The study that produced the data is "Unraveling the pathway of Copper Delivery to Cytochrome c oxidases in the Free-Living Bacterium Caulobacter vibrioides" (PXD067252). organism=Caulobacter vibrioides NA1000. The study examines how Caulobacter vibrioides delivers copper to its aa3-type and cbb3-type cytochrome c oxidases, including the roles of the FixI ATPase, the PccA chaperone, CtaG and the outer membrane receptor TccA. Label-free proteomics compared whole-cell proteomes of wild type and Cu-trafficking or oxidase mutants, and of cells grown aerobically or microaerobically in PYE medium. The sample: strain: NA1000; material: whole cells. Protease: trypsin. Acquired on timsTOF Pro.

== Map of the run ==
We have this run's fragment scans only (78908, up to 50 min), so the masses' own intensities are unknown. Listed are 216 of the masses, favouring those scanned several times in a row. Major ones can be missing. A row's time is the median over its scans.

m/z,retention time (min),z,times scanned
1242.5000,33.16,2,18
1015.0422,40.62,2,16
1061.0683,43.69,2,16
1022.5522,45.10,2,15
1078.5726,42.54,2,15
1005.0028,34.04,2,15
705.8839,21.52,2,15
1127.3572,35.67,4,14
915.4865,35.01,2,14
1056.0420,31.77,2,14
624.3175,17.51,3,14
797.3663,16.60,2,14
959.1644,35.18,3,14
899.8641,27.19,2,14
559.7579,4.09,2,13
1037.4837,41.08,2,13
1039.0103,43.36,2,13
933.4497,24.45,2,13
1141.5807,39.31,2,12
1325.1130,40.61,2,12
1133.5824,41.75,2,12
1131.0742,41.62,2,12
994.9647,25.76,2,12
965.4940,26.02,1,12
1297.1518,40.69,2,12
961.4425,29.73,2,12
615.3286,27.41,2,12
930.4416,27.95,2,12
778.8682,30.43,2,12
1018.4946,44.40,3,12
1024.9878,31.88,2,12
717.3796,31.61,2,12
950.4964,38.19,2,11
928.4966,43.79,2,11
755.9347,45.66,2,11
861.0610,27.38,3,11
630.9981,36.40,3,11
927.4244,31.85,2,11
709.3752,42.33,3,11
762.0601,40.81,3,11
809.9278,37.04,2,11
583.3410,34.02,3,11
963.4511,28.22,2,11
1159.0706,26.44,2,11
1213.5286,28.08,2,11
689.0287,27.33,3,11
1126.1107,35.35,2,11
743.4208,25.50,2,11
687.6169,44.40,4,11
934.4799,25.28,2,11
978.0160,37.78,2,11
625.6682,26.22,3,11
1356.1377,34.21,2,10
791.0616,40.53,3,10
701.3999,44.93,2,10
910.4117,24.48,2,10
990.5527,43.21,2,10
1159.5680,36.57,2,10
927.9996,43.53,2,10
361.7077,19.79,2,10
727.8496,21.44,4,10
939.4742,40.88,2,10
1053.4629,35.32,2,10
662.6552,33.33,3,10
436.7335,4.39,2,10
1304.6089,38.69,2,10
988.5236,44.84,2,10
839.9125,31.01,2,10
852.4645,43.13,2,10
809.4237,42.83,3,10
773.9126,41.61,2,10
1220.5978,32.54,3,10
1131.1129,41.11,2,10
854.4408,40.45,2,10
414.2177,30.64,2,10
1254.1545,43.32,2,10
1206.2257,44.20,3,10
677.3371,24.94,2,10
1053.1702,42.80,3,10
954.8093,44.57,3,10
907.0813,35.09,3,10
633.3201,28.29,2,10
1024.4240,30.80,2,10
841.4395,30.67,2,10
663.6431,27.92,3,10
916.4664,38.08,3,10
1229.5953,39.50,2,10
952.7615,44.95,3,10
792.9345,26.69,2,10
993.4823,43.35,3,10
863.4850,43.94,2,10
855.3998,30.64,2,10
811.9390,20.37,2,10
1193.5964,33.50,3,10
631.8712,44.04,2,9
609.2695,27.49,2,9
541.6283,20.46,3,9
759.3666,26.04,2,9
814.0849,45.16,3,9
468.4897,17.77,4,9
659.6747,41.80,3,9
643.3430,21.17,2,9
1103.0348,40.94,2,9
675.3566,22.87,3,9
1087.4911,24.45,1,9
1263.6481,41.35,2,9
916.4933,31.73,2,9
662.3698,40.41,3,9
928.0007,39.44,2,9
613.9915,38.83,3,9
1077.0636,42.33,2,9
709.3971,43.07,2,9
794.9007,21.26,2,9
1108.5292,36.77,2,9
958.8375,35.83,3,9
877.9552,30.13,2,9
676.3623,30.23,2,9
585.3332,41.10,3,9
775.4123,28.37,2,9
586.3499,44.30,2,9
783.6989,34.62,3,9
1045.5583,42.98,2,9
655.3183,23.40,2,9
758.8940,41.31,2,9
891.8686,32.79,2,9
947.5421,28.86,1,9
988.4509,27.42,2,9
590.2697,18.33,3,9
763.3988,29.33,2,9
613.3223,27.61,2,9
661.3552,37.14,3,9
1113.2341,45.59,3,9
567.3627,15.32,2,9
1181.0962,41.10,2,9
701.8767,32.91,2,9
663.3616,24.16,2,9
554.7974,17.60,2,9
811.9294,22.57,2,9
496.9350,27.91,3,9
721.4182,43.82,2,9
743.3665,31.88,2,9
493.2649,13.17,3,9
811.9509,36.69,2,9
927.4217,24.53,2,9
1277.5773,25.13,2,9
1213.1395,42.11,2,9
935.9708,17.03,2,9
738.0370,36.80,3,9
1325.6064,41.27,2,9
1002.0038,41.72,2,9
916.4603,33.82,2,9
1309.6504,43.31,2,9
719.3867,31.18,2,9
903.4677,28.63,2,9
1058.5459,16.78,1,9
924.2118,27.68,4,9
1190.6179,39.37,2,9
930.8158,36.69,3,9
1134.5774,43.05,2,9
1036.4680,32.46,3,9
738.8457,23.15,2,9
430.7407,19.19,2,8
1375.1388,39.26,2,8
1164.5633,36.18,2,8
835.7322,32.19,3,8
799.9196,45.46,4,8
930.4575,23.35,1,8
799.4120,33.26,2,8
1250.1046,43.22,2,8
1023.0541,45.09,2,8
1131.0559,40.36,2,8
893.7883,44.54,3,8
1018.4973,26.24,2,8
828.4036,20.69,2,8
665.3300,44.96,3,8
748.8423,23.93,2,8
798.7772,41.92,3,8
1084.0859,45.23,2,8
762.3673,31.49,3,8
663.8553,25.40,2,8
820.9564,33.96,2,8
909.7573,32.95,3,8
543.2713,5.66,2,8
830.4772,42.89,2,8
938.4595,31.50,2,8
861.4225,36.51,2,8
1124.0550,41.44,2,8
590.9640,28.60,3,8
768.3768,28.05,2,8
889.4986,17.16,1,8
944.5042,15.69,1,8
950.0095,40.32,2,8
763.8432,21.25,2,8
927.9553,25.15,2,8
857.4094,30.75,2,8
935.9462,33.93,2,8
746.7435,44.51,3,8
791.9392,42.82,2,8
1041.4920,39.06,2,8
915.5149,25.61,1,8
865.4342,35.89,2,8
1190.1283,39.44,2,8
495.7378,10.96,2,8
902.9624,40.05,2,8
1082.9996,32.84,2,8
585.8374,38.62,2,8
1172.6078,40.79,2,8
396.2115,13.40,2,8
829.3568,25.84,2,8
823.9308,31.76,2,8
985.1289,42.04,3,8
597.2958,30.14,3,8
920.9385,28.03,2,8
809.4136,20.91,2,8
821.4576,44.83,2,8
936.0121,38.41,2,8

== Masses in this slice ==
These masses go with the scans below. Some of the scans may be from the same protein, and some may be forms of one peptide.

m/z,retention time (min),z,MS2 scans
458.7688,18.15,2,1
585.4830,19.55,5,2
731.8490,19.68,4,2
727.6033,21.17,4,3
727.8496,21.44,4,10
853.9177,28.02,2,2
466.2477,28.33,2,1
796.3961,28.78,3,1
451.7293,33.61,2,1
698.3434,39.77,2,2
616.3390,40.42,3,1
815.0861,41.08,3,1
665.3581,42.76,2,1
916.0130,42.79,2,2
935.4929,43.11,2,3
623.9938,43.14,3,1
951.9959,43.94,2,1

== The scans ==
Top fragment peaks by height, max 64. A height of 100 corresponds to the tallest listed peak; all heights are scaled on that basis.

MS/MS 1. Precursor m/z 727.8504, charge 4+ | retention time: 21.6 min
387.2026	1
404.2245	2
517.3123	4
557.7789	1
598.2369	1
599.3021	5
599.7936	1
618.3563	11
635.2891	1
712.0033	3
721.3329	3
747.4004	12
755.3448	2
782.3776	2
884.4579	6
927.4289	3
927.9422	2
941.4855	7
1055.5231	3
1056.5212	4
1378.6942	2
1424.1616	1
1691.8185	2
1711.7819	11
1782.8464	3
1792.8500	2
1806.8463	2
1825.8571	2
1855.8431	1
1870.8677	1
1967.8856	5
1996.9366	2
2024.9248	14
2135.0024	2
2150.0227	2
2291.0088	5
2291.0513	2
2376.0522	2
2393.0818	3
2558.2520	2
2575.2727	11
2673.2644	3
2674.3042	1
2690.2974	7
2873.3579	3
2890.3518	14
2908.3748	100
Potential peptides:
* SMN[Deamidated]NVGRPTRPEAANDAANGHETLTGAR (weak)
* SMNN[Deamidated]VGRPTRPEAANDAANGHETLTGAR (very weak)
* SMNNVGRPTRPEAAN[Deamidated]DAANGHETLTGAR (very weak)
These differ only in where the modification sits.
Annotation for the first candidate: 2908.3748 -> p | 2024.9248 -> b20 | 747.4004 -> y7 | 2575.2727 -> y25 | 1711.7819 -> b16 | 618.3563 -> y6 | 2690.2974 -> y26 | 941.4855 -> y9 | 884.4579 -> y8 | 2291.0088 -> b22 | 599.3021 -> y12++ | 1967.8856 -> b19 | 517.3123 -> y5 | 1055.5231 -> y10 | 721.3329 -> b21+++ | 2673.2644 -> y26-NH3 | 927.4289 -> b18++ | 1996.9366 -> a20 | 2558.2520 -> y25-NH3 | 404.2245 -> y4 | 557.7789 -> b10++ | 387.2026 -> y4-NH3

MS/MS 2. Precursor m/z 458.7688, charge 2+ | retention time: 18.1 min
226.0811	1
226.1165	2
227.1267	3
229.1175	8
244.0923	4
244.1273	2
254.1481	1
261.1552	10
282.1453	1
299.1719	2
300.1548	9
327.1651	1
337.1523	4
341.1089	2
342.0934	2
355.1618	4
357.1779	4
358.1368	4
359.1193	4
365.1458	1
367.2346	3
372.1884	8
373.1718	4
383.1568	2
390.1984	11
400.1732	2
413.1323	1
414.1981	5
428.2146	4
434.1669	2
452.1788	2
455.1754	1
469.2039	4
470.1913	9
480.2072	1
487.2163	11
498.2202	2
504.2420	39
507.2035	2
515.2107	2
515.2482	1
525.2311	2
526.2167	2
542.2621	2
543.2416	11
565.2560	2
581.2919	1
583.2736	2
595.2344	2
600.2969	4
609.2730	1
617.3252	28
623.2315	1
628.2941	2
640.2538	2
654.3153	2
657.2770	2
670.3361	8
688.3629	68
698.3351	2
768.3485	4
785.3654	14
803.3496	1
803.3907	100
Potential peptides: unassigned
Part of the spectrum fits: IDALNENK (2+), giving 229.1175 -> b2 | 261.1552 -> y2 | 300.1548 -> b3 | 390.1984 -> y3 | 504.2420 -> y4 | 617.3252 -> y5 | 688.3629 -> y6 | 803.3907 -> y7

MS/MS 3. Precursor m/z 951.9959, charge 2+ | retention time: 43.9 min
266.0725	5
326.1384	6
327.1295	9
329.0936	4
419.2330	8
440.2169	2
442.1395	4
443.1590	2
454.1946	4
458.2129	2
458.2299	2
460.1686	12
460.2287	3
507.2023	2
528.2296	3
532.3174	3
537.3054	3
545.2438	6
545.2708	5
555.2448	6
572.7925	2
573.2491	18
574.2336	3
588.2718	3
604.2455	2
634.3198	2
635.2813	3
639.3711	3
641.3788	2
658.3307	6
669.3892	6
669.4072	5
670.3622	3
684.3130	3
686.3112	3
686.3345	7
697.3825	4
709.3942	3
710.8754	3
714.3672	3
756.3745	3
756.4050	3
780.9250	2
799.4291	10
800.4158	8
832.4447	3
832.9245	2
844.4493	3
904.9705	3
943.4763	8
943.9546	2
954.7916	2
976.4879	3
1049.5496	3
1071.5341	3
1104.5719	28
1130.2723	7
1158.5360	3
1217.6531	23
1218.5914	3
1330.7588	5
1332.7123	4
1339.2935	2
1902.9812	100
Potential peptides:
* DTGADIILGNTYHLMLR (strong)
Annotation: 1902.9812 -> p | 1104.5719 -> y9 | 1217.6531 -> y10 | 573.2491 -> b6 | 460.1686 -> b5 | 799.4291 -> b8 | 327.1295 -> b4-H2O | 943.4763 -> p-NH3++ | 686.3345 -> b7 | 555.2448 -> b6-H2O | 669.3892 -> y5 | 832.4447 -> y6 | 1071.5341 -> b11 | 532.3174 -> y4

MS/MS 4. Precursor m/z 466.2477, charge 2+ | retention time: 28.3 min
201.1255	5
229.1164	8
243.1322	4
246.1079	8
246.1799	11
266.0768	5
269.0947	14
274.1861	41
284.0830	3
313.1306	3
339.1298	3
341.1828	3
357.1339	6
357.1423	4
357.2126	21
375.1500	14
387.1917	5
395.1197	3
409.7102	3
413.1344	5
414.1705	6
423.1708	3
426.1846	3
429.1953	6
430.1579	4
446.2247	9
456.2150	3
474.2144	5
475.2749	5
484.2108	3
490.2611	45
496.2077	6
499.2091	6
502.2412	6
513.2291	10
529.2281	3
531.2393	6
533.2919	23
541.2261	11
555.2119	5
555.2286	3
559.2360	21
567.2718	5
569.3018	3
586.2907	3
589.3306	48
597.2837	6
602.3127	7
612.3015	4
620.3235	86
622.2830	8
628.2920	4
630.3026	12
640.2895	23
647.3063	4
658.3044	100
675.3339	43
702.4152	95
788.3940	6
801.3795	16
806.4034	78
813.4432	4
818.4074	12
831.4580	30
Potential peptides: no peptide assigned

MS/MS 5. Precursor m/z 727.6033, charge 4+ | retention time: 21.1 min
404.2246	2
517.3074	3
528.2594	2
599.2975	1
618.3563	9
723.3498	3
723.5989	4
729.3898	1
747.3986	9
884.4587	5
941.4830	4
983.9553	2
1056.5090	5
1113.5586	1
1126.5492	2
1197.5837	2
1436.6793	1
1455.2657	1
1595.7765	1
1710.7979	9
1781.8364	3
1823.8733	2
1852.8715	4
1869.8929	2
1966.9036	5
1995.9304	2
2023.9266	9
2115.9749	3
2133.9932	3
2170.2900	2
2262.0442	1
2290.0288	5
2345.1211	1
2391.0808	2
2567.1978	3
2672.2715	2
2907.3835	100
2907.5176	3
Potential peptides:
* SMNNVGRPTRPEAANDAANGHETLTGAR (strong)
Annotation: 2907.3835 -> p | 2023.9266 -> b20 | 618.3563 -> y6 | 747.3986 -> y7 | 1710.7979 -> b16 | 884.4587 -> y8 | 2290.0288 -> b22 | 1966.9036 -> b19 | 941.4830 -> y9 | 1852.8715 -> b18 | 723.5989 -> p-NH3++++ 13C | 1781.8364 -> b17 | 723.3498 -> p-NH3++++ | 517.3074 -> y5 | 2391.0808 -> b23 | 1197.5837 -> y12 | 404.2246 -> y4 | 983.9553 -> b19++ | 2672.2715 -> y26-NH3 | 528.2594 -> y10++ | 1995.9304 -> a20 | 1126.5492 -> y11 | 2262.0442 -> a22 | 2345.1211 -> y23-NH3 | 1113.5586 -> b10 | 599.2975 -> y12++ | 729.3898 -> y7-H2O | 1595.7765 -> b15

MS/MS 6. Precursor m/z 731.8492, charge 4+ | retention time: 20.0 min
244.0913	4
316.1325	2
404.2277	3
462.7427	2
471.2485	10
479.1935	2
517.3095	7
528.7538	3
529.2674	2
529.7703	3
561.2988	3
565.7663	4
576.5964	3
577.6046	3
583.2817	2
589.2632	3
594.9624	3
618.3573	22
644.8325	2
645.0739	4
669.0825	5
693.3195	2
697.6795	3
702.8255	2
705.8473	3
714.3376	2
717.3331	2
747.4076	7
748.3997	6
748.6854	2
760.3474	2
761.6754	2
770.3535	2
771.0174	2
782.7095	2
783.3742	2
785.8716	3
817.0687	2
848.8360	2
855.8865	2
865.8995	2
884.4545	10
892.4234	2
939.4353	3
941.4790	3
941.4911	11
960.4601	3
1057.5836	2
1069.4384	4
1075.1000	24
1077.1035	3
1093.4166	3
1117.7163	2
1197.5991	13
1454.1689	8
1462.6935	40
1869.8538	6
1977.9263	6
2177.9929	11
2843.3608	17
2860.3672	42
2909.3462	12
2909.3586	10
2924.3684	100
Potential peptides:
* SM[Oxidation]N[Deamidated]NVGRPTRPEAANDAANGHETLTGAR (weak)
* SM[Oxidation]NN[Deamidated]VGRPTRPEAANDAANGHETLTGAR (very weak)
These differ only in where the modification sits.
Annotation for the first candidate: 2924.3684 -> p | 1462.6935 -> p++ | 618.3573 -> y6 | 1197.5991 -> y12 | 2177.9929 -> b21 | 471.2485 -> y9++ | 884.4545 -> y8 | 517.3095 -> y5 | 747.4076 -> y7 | 1869.8538 -> b18 | 565.7663 -> b10++ | 941.4790 -> y9 | 404.2277 -> y4 | 576.5964 -> b16+++ | 855.8865 -> b16-NH3++ | 714.3376 -> b13++

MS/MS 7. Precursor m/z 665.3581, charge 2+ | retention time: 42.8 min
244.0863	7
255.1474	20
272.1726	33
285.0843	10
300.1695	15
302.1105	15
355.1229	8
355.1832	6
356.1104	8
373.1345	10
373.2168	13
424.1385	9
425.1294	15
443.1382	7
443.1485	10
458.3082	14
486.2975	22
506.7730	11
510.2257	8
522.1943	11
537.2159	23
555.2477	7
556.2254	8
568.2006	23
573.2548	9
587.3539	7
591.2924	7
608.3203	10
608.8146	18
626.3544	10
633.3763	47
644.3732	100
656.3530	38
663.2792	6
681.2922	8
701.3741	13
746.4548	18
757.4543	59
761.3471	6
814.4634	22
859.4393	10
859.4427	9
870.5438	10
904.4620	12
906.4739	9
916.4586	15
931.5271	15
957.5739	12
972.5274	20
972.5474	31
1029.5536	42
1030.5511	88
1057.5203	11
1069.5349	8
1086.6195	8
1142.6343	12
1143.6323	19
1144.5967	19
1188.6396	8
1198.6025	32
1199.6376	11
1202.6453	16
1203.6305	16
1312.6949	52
Potential peptides:
* QDESLLGELGLR (very strong)
Annotation: 644.3732 -> y6 | 757.4543 -> y7 | 656.3530 -> p-H2O++ | 458.3082 -> y4 | 957.5739 -> y9 | 373.1345 -> b3 | 870.5438 -> y8 | 626.3544 -> y6-H2O | 573.2548 -> b5 | 556.2254 -> b5-NH3 | 355.1229 -> b3-H2O | 356.1104 -> b3-NH3 | 1086.6195 -> y10 | 443.1382 -> b4-NH3 | 555.2477 -> b5-H2O | 587.3539 -> y5
Further peaks fit a co-eluting peptide: WDGPELFLTPR (2+), giving 272.1726 -> y2 | 373.2168 -> y3 | 633.3763 -> y5 | 746.4548 -> y6 | 972.5474 -> y8 | 1144.5967 -> y10

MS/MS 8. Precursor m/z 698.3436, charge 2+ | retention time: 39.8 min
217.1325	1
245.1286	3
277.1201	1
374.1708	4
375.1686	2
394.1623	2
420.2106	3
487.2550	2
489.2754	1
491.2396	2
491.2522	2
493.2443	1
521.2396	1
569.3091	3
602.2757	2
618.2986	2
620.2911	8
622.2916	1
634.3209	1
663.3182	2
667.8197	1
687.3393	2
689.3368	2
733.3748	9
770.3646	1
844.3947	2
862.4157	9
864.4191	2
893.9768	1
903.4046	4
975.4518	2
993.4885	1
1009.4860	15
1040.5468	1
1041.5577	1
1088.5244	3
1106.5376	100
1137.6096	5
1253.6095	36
Potential peptides:
* AAFPFEIEATDGK (very strong)
Annotation: 1106.5376 -> y10 | 1253.6095 -> y11 | 1009.4860 -> y9 | 733.3748 -> y7 | 862.4157 -> y8 | 620.2911 -> y6 | 374.1708 -> int. PFE | 1088.5244 -> y10-H2O | 420.2106 -> y4 | 245.1286 -> int. FP | 602.2757 -> y6-H2O | 487.2550 -> int. PFEI | 491.2522 -> y5 | 618.2986 -> y11-H2O++ | 689.3368 -> p-H2O++ | 663.3182 -> b6 | 687.3393 -> int. PFEIEA | 521.2396 -> int. FPFE | 217.1325 -> int. FP-CO | 277.1201 -> int. FE

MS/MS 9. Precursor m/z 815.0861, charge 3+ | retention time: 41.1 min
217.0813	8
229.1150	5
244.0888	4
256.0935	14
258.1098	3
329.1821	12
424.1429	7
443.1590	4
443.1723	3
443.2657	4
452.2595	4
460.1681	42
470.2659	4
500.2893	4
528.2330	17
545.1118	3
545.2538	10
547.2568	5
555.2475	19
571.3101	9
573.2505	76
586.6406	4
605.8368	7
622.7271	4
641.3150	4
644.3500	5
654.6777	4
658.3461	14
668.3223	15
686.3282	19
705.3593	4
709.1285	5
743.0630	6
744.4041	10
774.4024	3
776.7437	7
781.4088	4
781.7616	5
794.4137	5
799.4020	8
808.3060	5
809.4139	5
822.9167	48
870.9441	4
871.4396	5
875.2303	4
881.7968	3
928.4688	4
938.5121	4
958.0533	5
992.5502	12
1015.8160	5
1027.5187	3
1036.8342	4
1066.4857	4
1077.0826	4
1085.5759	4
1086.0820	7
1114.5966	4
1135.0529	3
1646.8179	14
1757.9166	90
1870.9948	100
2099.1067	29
Relative to scan 3, the neutral mass is about 540.26 Da heavier. The peaks in common include that scan's b5, b6 and b7. Shifted by that mass: scan 3's y10 to 1757.9166 (y15 here).
Potential peptides:
* DTGADIILGNTYHLMLRPSAER (strong)
Annotation: 1870.9948 -> y16 | 1757.9166 -> y15 | 573.2505 -> b6 | 822.9167 -> y14++ | 460.1681 -> b5 | 2099.1067 -> y18 | 555.2475 -> b6-H2O | 686.3282 -> b7 | 668.3223 -> b7-H2O | 256.0935 -> b3-H2O | 992.5502 -> y17++ | 545.2538 -> a6 | 217.0813 -> b2 | 1086.0820 -> y19++ 13C | 776.7437 -> y21+++ | 743.0630 -> y20+++ | 794.4137 -> y13++ | 871.4396 -> y15-NH3++ 13C | 809.4139 -> p-NH3+++ | 781.4088 -> b8-H2O | 1085.5759 -> y19++ | 870.9441 -> y15-NH3++ | 1135.0529 -> b21++

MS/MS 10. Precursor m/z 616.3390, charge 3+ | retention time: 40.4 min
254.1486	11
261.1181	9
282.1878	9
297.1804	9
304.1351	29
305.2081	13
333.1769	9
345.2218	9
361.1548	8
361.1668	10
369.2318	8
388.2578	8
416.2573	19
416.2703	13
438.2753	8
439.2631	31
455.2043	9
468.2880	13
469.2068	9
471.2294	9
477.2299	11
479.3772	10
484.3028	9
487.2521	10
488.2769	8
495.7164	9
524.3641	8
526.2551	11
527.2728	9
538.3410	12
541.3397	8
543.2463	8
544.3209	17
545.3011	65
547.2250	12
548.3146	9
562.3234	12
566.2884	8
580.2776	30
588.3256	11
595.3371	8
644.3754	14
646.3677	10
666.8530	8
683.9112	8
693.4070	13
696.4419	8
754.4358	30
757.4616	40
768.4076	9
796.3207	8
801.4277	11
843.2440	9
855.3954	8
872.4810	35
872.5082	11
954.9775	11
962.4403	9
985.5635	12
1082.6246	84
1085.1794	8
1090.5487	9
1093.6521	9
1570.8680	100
Potential peptides:
* YLM[Oxidation]GVGKPIDLVEAVAR (very strong)
Annotation: 1570.8680 -> y15 | 1082.6246 -> y10 | 545.3011 -> y5 | 757.4616 -> y7 | 872.4810 -> y8 | 580.2776 -> b5 | 416.2573 -> y4 | 644.3754 -> y6 | 985.5635 -> y9 | 801.4277 -> b15++ | 1090.5487 -> b10 | 345.2218 -> y3 | 683.9112 -> y13++ | 361.1548 -> int. M[Oxidation]GVG | 488.2769 -> b9++

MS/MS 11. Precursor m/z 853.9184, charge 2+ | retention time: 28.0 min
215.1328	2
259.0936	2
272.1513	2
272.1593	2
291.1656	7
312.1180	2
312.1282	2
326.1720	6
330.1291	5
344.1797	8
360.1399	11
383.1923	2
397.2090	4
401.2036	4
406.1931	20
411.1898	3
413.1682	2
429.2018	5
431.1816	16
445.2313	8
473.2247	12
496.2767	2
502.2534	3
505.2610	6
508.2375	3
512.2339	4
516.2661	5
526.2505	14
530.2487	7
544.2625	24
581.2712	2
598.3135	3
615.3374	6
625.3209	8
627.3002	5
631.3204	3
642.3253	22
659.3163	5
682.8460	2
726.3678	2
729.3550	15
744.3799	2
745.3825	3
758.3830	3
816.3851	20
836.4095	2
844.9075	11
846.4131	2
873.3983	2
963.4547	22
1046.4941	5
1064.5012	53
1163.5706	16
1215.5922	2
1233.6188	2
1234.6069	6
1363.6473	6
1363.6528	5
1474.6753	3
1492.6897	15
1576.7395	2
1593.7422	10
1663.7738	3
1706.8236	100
Potential peptides:
* LTEEAVTFSSHVDGSK (very strong)
Annotation: 1706.8236 -> p | 1064.5012 -> y10 | 544.2625 -> b5 | 642.3253 -> y6 | 963.4547 -> y9 | 406.1931 -> y4 | 816.3851 -> y8 | 1163.5706 -> y11 | 1492.6897 -> y14 | 729.3550 -> y7 | 526.2505 -> b5-H2O | 473.2247 -> b4 | 844.9075 -> p-H2O++ | 360.1399 -> int. TEE | 1593.7422 -> y15 | 625.3209 -> b6-H2O | 344.1797 -> b3 | 445.2313 -> a4 | 291.1656 -> y3 | 1363.6473 -> y13 | 505.2610 -> y5 | 1234.6069 -> y12 | 326.1720 -> b3-H2O | 516.2661 -> a5 | 1046.4941 -> y10-H2O | 330.1291 -> int. EEA | 401.2036 -> int. EAVT | 1474.6753 -> y14-H2O | 312.1180 -> int. EEA-H2O | 726.3678 -> b7-H2O | 259.0936 -> int. EE | 312.1282 -> int. SSH | 744.3799 -> b7 | 272.1593 -> int. AVT

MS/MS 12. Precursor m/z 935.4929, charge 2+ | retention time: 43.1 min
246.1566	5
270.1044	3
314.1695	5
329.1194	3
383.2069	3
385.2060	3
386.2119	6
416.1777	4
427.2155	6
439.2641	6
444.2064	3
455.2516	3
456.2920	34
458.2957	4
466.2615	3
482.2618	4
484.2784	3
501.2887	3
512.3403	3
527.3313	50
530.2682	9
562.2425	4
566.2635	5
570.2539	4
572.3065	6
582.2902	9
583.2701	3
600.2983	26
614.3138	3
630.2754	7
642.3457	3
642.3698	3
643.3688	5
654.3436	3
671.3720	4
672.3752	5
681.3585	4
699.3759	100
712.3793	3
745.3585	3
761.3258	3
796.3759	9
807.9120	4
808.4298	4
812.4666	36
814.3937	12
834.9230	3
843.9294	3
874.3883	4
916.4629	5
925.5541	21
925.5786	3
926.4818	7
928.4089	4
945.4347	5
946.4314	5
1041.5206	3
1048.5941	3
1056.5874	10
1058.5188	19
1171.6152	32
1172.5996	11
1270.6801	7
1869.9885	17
Potential peptides:
* ALAESQVDMLLGDAPIAR (very strong)
Annotation: 699.3759 -> b7 | 527.3313 -> y5 | 812.4666 -> y8 | 456.2920 -> y4 | 1171.6152 -> b11 | 600.2983 -> b6 | 925.5541 -> y9 | 1058.5188 -> b10 | 814.3937 -> b8 | 1056.5874 -> y10 | 796.3759 -> b8-H2O | 582.2902 -> b6-H2O | 926.4818 -> p-H2O++ | 1270.6801 -> y12 | 572.3065 -> a6 | 439.2641 -> y4-NH3 | 946.4314 -> b9 13C | 246.1566 -> y2 | 314.1695 -> int. LAE | 945.4347 -> b9 | 671.3720 -> a7 | 807.9120 -> y15++ | 928.4089 -> b9-NH3 | 681.3585 -> b7-H2O | 416.1777 -> int. AESQ | 444.2064 -> int. ESQV | 834.9230 -> y16-NH3++ | 385.2060 -> b4 | 583.2701 -> b6-NH3

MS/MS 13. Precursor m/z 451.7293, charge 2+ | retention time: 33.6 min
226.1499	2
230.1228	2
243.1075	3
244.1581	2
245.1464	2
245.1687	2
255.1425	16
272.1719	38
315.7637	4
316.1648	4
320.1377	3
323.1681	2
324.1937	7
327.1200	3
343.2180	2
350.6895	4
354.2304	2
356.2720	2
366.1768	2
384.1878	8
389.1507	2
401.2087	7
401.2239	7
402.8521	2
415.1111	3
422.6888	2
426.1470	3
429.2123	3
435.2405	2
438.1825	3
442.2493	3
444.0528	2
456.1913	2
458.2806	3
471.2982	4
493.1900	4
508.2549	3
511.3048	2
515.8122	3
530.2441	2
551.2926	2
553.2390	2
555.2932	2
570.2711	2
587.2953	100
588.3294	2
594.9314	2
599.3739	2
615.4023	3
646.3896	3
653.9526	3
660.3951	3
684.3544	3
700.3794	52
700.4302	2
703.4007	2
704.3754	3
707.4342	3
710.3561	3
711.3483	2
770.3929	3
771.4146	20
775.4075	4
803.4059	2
Potential peptides:
* MAIWEPR (very strong)
Annotation: 587.2953 -> y4 | 700.3794 -> y5 | 272.1719 -> y2 | 771.4146 -> y6 | 255.1425 -> y2-NH3 | 384.1878 -> y3-NH3 | 401.2087 -> y3 | 316.1648 -> b3 | 350.6895 -> y5++ | 429.2123 -> int. IWE | 570.2711 -> y4-NH3

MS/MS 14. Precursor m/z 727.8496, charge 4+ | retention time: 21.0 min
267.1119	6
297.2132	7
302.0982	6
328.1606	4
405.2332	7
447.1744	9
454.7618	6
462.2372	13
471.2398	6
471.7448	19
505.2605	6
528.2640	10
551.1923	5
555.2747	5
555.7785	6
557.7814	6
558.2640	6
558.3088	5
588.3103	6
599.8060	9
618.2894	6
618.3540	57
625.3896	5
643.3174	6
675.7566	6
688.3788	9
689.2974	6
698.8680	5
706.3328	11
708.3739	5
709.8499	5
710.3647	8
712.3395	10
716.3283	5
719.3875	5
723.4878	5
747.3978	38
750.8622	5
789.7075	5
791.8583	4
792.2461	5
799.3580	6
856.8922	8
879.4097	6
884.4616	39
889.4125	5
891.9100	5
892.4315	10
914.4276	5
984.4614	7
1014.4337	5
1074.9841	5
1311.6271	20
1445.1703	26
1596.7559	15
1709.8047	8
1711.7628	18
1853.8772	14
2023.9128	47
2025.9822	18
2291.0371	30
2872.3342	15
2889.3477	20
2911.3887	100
Potential peptides:
* SMN[Deamidated]NVGRPTRPEAANDAANGHETLTGAR (very weak)
* SMNN[Deamidated]VGRPTRPEAANDAANGHETLTGAR (very weak)
These differ only in where the modification sits.
Annotation for the first candidate: 618.3540 -> y6 | 884.4616 -> y8 | 747.3978 -> y7 | 2291.0371 -> b22 | 1711.7628 -> b16 | 1596.7559 -> b15 | 1853.8772 -> b18 | 462.2372 -> y9-H2O++ | 706.3328 -> b13++ | 528.2640 -> y10++ | 984.4614 -> b19++ | 555.7785 -> y11-NH3++ 13C | 471.2398 -> y9++ | 557.7814 -> b10++ | 889.4125 -> y18-NH3++ | 555.2747 -> y11-NH3++ | 891.9100 -> b17++

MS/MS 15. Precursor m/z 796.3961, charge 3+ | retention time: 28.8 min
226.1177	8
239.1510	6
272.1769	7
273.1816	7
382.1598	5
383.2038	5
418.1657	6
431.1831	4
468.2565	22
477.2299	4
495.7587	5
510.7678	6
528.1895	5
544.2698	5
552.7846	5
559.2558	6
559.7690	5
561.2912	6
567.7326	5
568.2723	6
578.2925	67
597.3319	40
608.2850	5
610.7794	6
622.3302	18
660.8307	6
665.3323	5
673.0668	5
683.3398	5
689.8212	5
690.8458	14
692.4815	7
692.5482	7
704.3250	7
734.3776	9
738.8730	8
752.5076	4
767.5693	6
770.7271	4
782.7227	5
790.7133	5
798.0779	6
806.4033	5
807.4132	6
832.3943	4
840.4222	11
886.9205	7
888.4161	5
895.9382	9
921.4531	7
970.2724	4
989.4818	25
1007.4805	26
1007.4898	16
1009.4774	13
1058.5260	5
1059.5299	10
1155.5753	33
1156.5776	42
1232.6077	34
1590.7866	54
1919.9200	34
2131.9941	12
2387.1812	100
Potential peptides:
* VRPDPGPSNSPQPFADQPVEPR (very strong)
Annotation: 2387.1812 -> p | 578.2925 -> y10++ | 1156.5776 -> y10 13C | 597.3319 -> y5 | 1919.9200 -> y18 | 1232.6077 -> b12 | 1155.5753 -> y10 | 989.4818 -> b10-H2O | 468.2565 -> b4 | 622.3302 -> b6 | 1007.4898 -> b10 | 690.8458 -> y12++ | 1009.4774 -> y19-NH3++ | 2131.9941 -> y20 | 840.4222 -> y7 | 895.9382 -> b17++ | 734.3776 -> y13++ | 226.1177 -> b4-NH3++ | 738.8730 -> b14++ | 272.1769 -> y2 | 886.9205 -> b17-H2O++ | 239.1510 -> b2-NH3 | 806.4033 -> b8 | 552.7846 -> b11++ | 608.2850 -> b12-NH3++ | 544.2698 -> b11-NH3++ | 790.7133 -> p-NH3+++ | 383.2038 -> y3-H2O | 665.3323 -> b13++ | 1058.5260 -> y9

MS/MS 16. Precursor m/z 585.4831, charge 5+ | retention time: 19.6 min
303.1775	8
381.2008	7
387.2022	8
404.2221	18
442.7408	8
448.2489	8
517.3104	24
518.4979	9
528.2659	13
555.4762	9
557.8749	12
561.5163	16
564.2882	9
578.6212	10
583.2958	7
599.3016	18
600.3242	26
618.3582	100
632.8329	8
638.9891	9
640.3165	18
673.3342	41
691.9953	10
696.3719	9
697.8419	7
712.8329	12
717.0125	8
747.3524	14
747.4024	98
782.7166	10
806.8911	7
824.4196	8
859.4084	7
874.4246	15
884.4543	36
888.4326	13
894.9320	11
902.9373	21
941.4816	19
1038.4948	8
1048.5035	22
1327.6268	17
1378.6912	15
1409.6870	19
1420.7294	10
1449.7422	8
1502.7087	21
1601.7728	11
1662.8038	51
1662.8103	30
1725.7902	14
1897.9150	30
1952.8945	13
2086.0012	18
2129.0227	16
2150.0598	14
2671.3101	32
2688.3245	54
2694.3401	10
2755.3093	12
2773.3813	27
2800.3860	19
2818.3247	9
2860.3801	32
Relative to scan 5, the neutral mass is about 16.00 Da heavier. Shared peaks include that scan's y4, y5, y6, y7, y8, y9, y10++ and y12++.
Potential peptides:
* SM[Oxidation]NNVGRPTRPEAANDAANGHETLTGAR (strong)
Annotation: 618.3582 -> y6 | 747.4024 -> y7 | 1662.8038 -> b16-CH4SO | 884.4543 -> y8 | 2671.3101 -> y26-H2O | 517.3104 -> y5 | 941.4816 -> y9 | 404.2221 -> y4 | 599.3016 -> y12++ | 528.2659 -> y10++ | 2818.3247 -> y27-H2O | 387.2022 -> y4-NH3 | 1038.4948 -> y10-NH3 | 303.1775 -> y3 | 442.7408 -> y8++ | 717.0125 -> y21+++

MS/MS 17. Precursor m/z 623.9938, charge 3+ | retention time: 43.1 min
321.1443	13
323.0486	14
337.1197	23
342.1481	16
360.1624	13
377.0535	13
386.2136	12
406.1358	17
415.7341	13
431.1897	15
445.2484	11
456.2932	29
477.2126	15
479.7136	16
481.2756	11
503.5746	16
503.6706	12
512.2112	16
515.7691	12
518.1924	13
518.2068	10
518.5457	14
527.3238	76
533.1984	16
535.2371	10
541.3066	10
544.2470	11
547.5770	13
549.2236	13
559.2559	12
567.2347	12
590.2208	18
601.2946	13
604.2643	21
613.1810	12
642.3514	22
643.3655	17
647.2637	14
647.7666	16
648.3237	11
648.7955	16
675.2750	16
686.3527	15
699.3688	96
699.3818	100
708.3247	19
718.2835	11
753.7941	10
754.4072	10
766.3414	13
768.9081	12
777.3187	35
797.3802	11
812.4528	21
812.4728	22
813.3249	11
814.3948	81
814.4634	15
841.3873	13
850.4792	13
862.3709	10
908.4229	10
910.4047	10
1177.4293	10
The same neutral mass as scan 12, in a different charge state and at about the same time. The peaks in common include scan 12's b7, b8, y4, y5 and y8.
Potential peptides:
* ALAESQVDMLLGDAPIAR (strong)
Annotation: 699.3818 -> y7 | 699.3688 -> b7 | 814.3948 -> b8 | 527.3238 -> y5 | 456.2932 -> y4 | 642.3514 -> y6 | 812.4528 -> y8 | 797.3802 -> b8-NH3

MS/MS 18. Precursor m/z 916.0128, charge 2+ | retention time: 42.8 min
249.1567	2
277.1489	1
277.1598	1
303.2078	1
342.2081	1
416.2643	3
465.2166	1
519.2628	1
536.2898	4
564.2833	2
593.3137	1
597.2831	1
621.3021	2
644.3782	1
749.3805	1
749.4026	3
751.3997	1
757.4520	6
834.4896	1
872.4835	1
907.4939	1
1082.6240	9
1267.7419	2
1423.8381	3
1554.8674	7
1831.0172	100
Against scan 10, this peptide measures about 15.98 Da lighter. The peaks in common include that scan's y4, y6, y7, y8 and y10. Shifted by that mass: scan 10's b5 to 564.2833, y15 to 1554.8674.
Potential peptides:
* YLMGVGKPIDLVEAVAR (very strong)
Annotation: 1831.0172 -> p | 1082.6240 -> y10 | 1554.8674 -> y15 | 757.4520 -> y7 | 536.2898 -> a5 | 416.2643 -> y4 | 749.4026 -> b7 | 1423.8381 -> y14 | 249.1567 -> a2 | 621.3021 -> b6 | 1267.7419 -> y12 | 564.2833 -> b5 | 834.4896 -> y16++ | 465.2166 -> b4 | 644.3782 -> y6 | 277.1598 -> b2 | 907.4939 -> p-NH3++ | 593.3137 -> a6 | 872.4835 -> y8

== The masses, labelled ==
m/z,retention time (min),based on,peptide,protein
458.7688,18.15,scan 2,unknown,-
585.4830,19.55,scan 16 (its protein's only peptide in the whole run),SM[Oxidation]NNVGRPTRPEAANDAANGHETLTGAR,gcvPB (rests on one peptide)
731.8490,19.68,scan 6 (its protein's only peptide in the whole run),SM[Oxidation]N[Deamidated]NVGRPTRPEAANDAANGHETLTGAR (only a guess),"gcvPB, if the peptide is right (rests on one peptide)"
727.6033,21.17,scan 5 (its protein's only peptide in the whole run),SMNNVGRPTRPEAANDAANGHETLTGAR,gcvPB (rests on one peptide)
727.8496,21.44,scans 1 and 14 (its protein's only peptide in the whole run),SMN[Deamidated]NVGRPTRPEAANDAANGHETLTGAR (site uncertain),gcvPB (rests on one peptide)
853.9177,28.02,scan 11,LTEEAVTFSSHVDGSK,tgt
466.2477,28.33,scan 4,unknown,-
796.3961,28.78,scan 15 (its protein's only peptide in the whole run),VRPDPGPSNSPQPFADQPVEPR,RDD domain-containing protein (A0A0H3C5P1) (rests on one peptide)
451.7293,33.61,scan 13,MAIWEPR,DUF484 domain-containing protein (A0A0H3C6L2)
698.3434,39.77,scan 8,AAFPFEIEATDGK,tgt
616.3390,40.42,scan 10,YLM[Oxidation]GVGKPIDLVEAVAR,tgt
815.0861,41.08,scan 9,DTGADIILGNTYHLMLRPSAER,tgt
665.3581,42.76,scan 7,QDESLLGELGLR,DUF484 domain-containing protein (A0A0H3C6L2)
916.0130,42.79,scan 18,YLMGVGKPIDLVEAVAR,tgt
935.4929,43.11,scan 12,ALAESQVDMLLGDAPIAR,DUF484 domain-containing protein (A0A0H3C6L2)
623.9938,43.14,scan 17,ALAESQVDMLLGDAPIAR,DUF484 domain-containing protein (A0A0H3C6L2)
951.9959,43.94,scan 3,DTGADIILGNTYHLMLR,tgt

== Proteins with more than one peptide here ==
- Scans 3, 8, 9, 10, 11 and 18: 5 peptides of Queuine tRNA-ribosyltransferase (tgt, Q9A7Y1). These scans cover residues 2-14, 51-72, 107-122 and 245-261 of its 371 residues.
- Scans 7, 12, 13 and 17: 3 peptides of DUF484 domain-containing protein (CCNA_00350, A0A0H3C6L2). These scans cover residues 31-42, 136-153 and 179-185 of its 226 residues.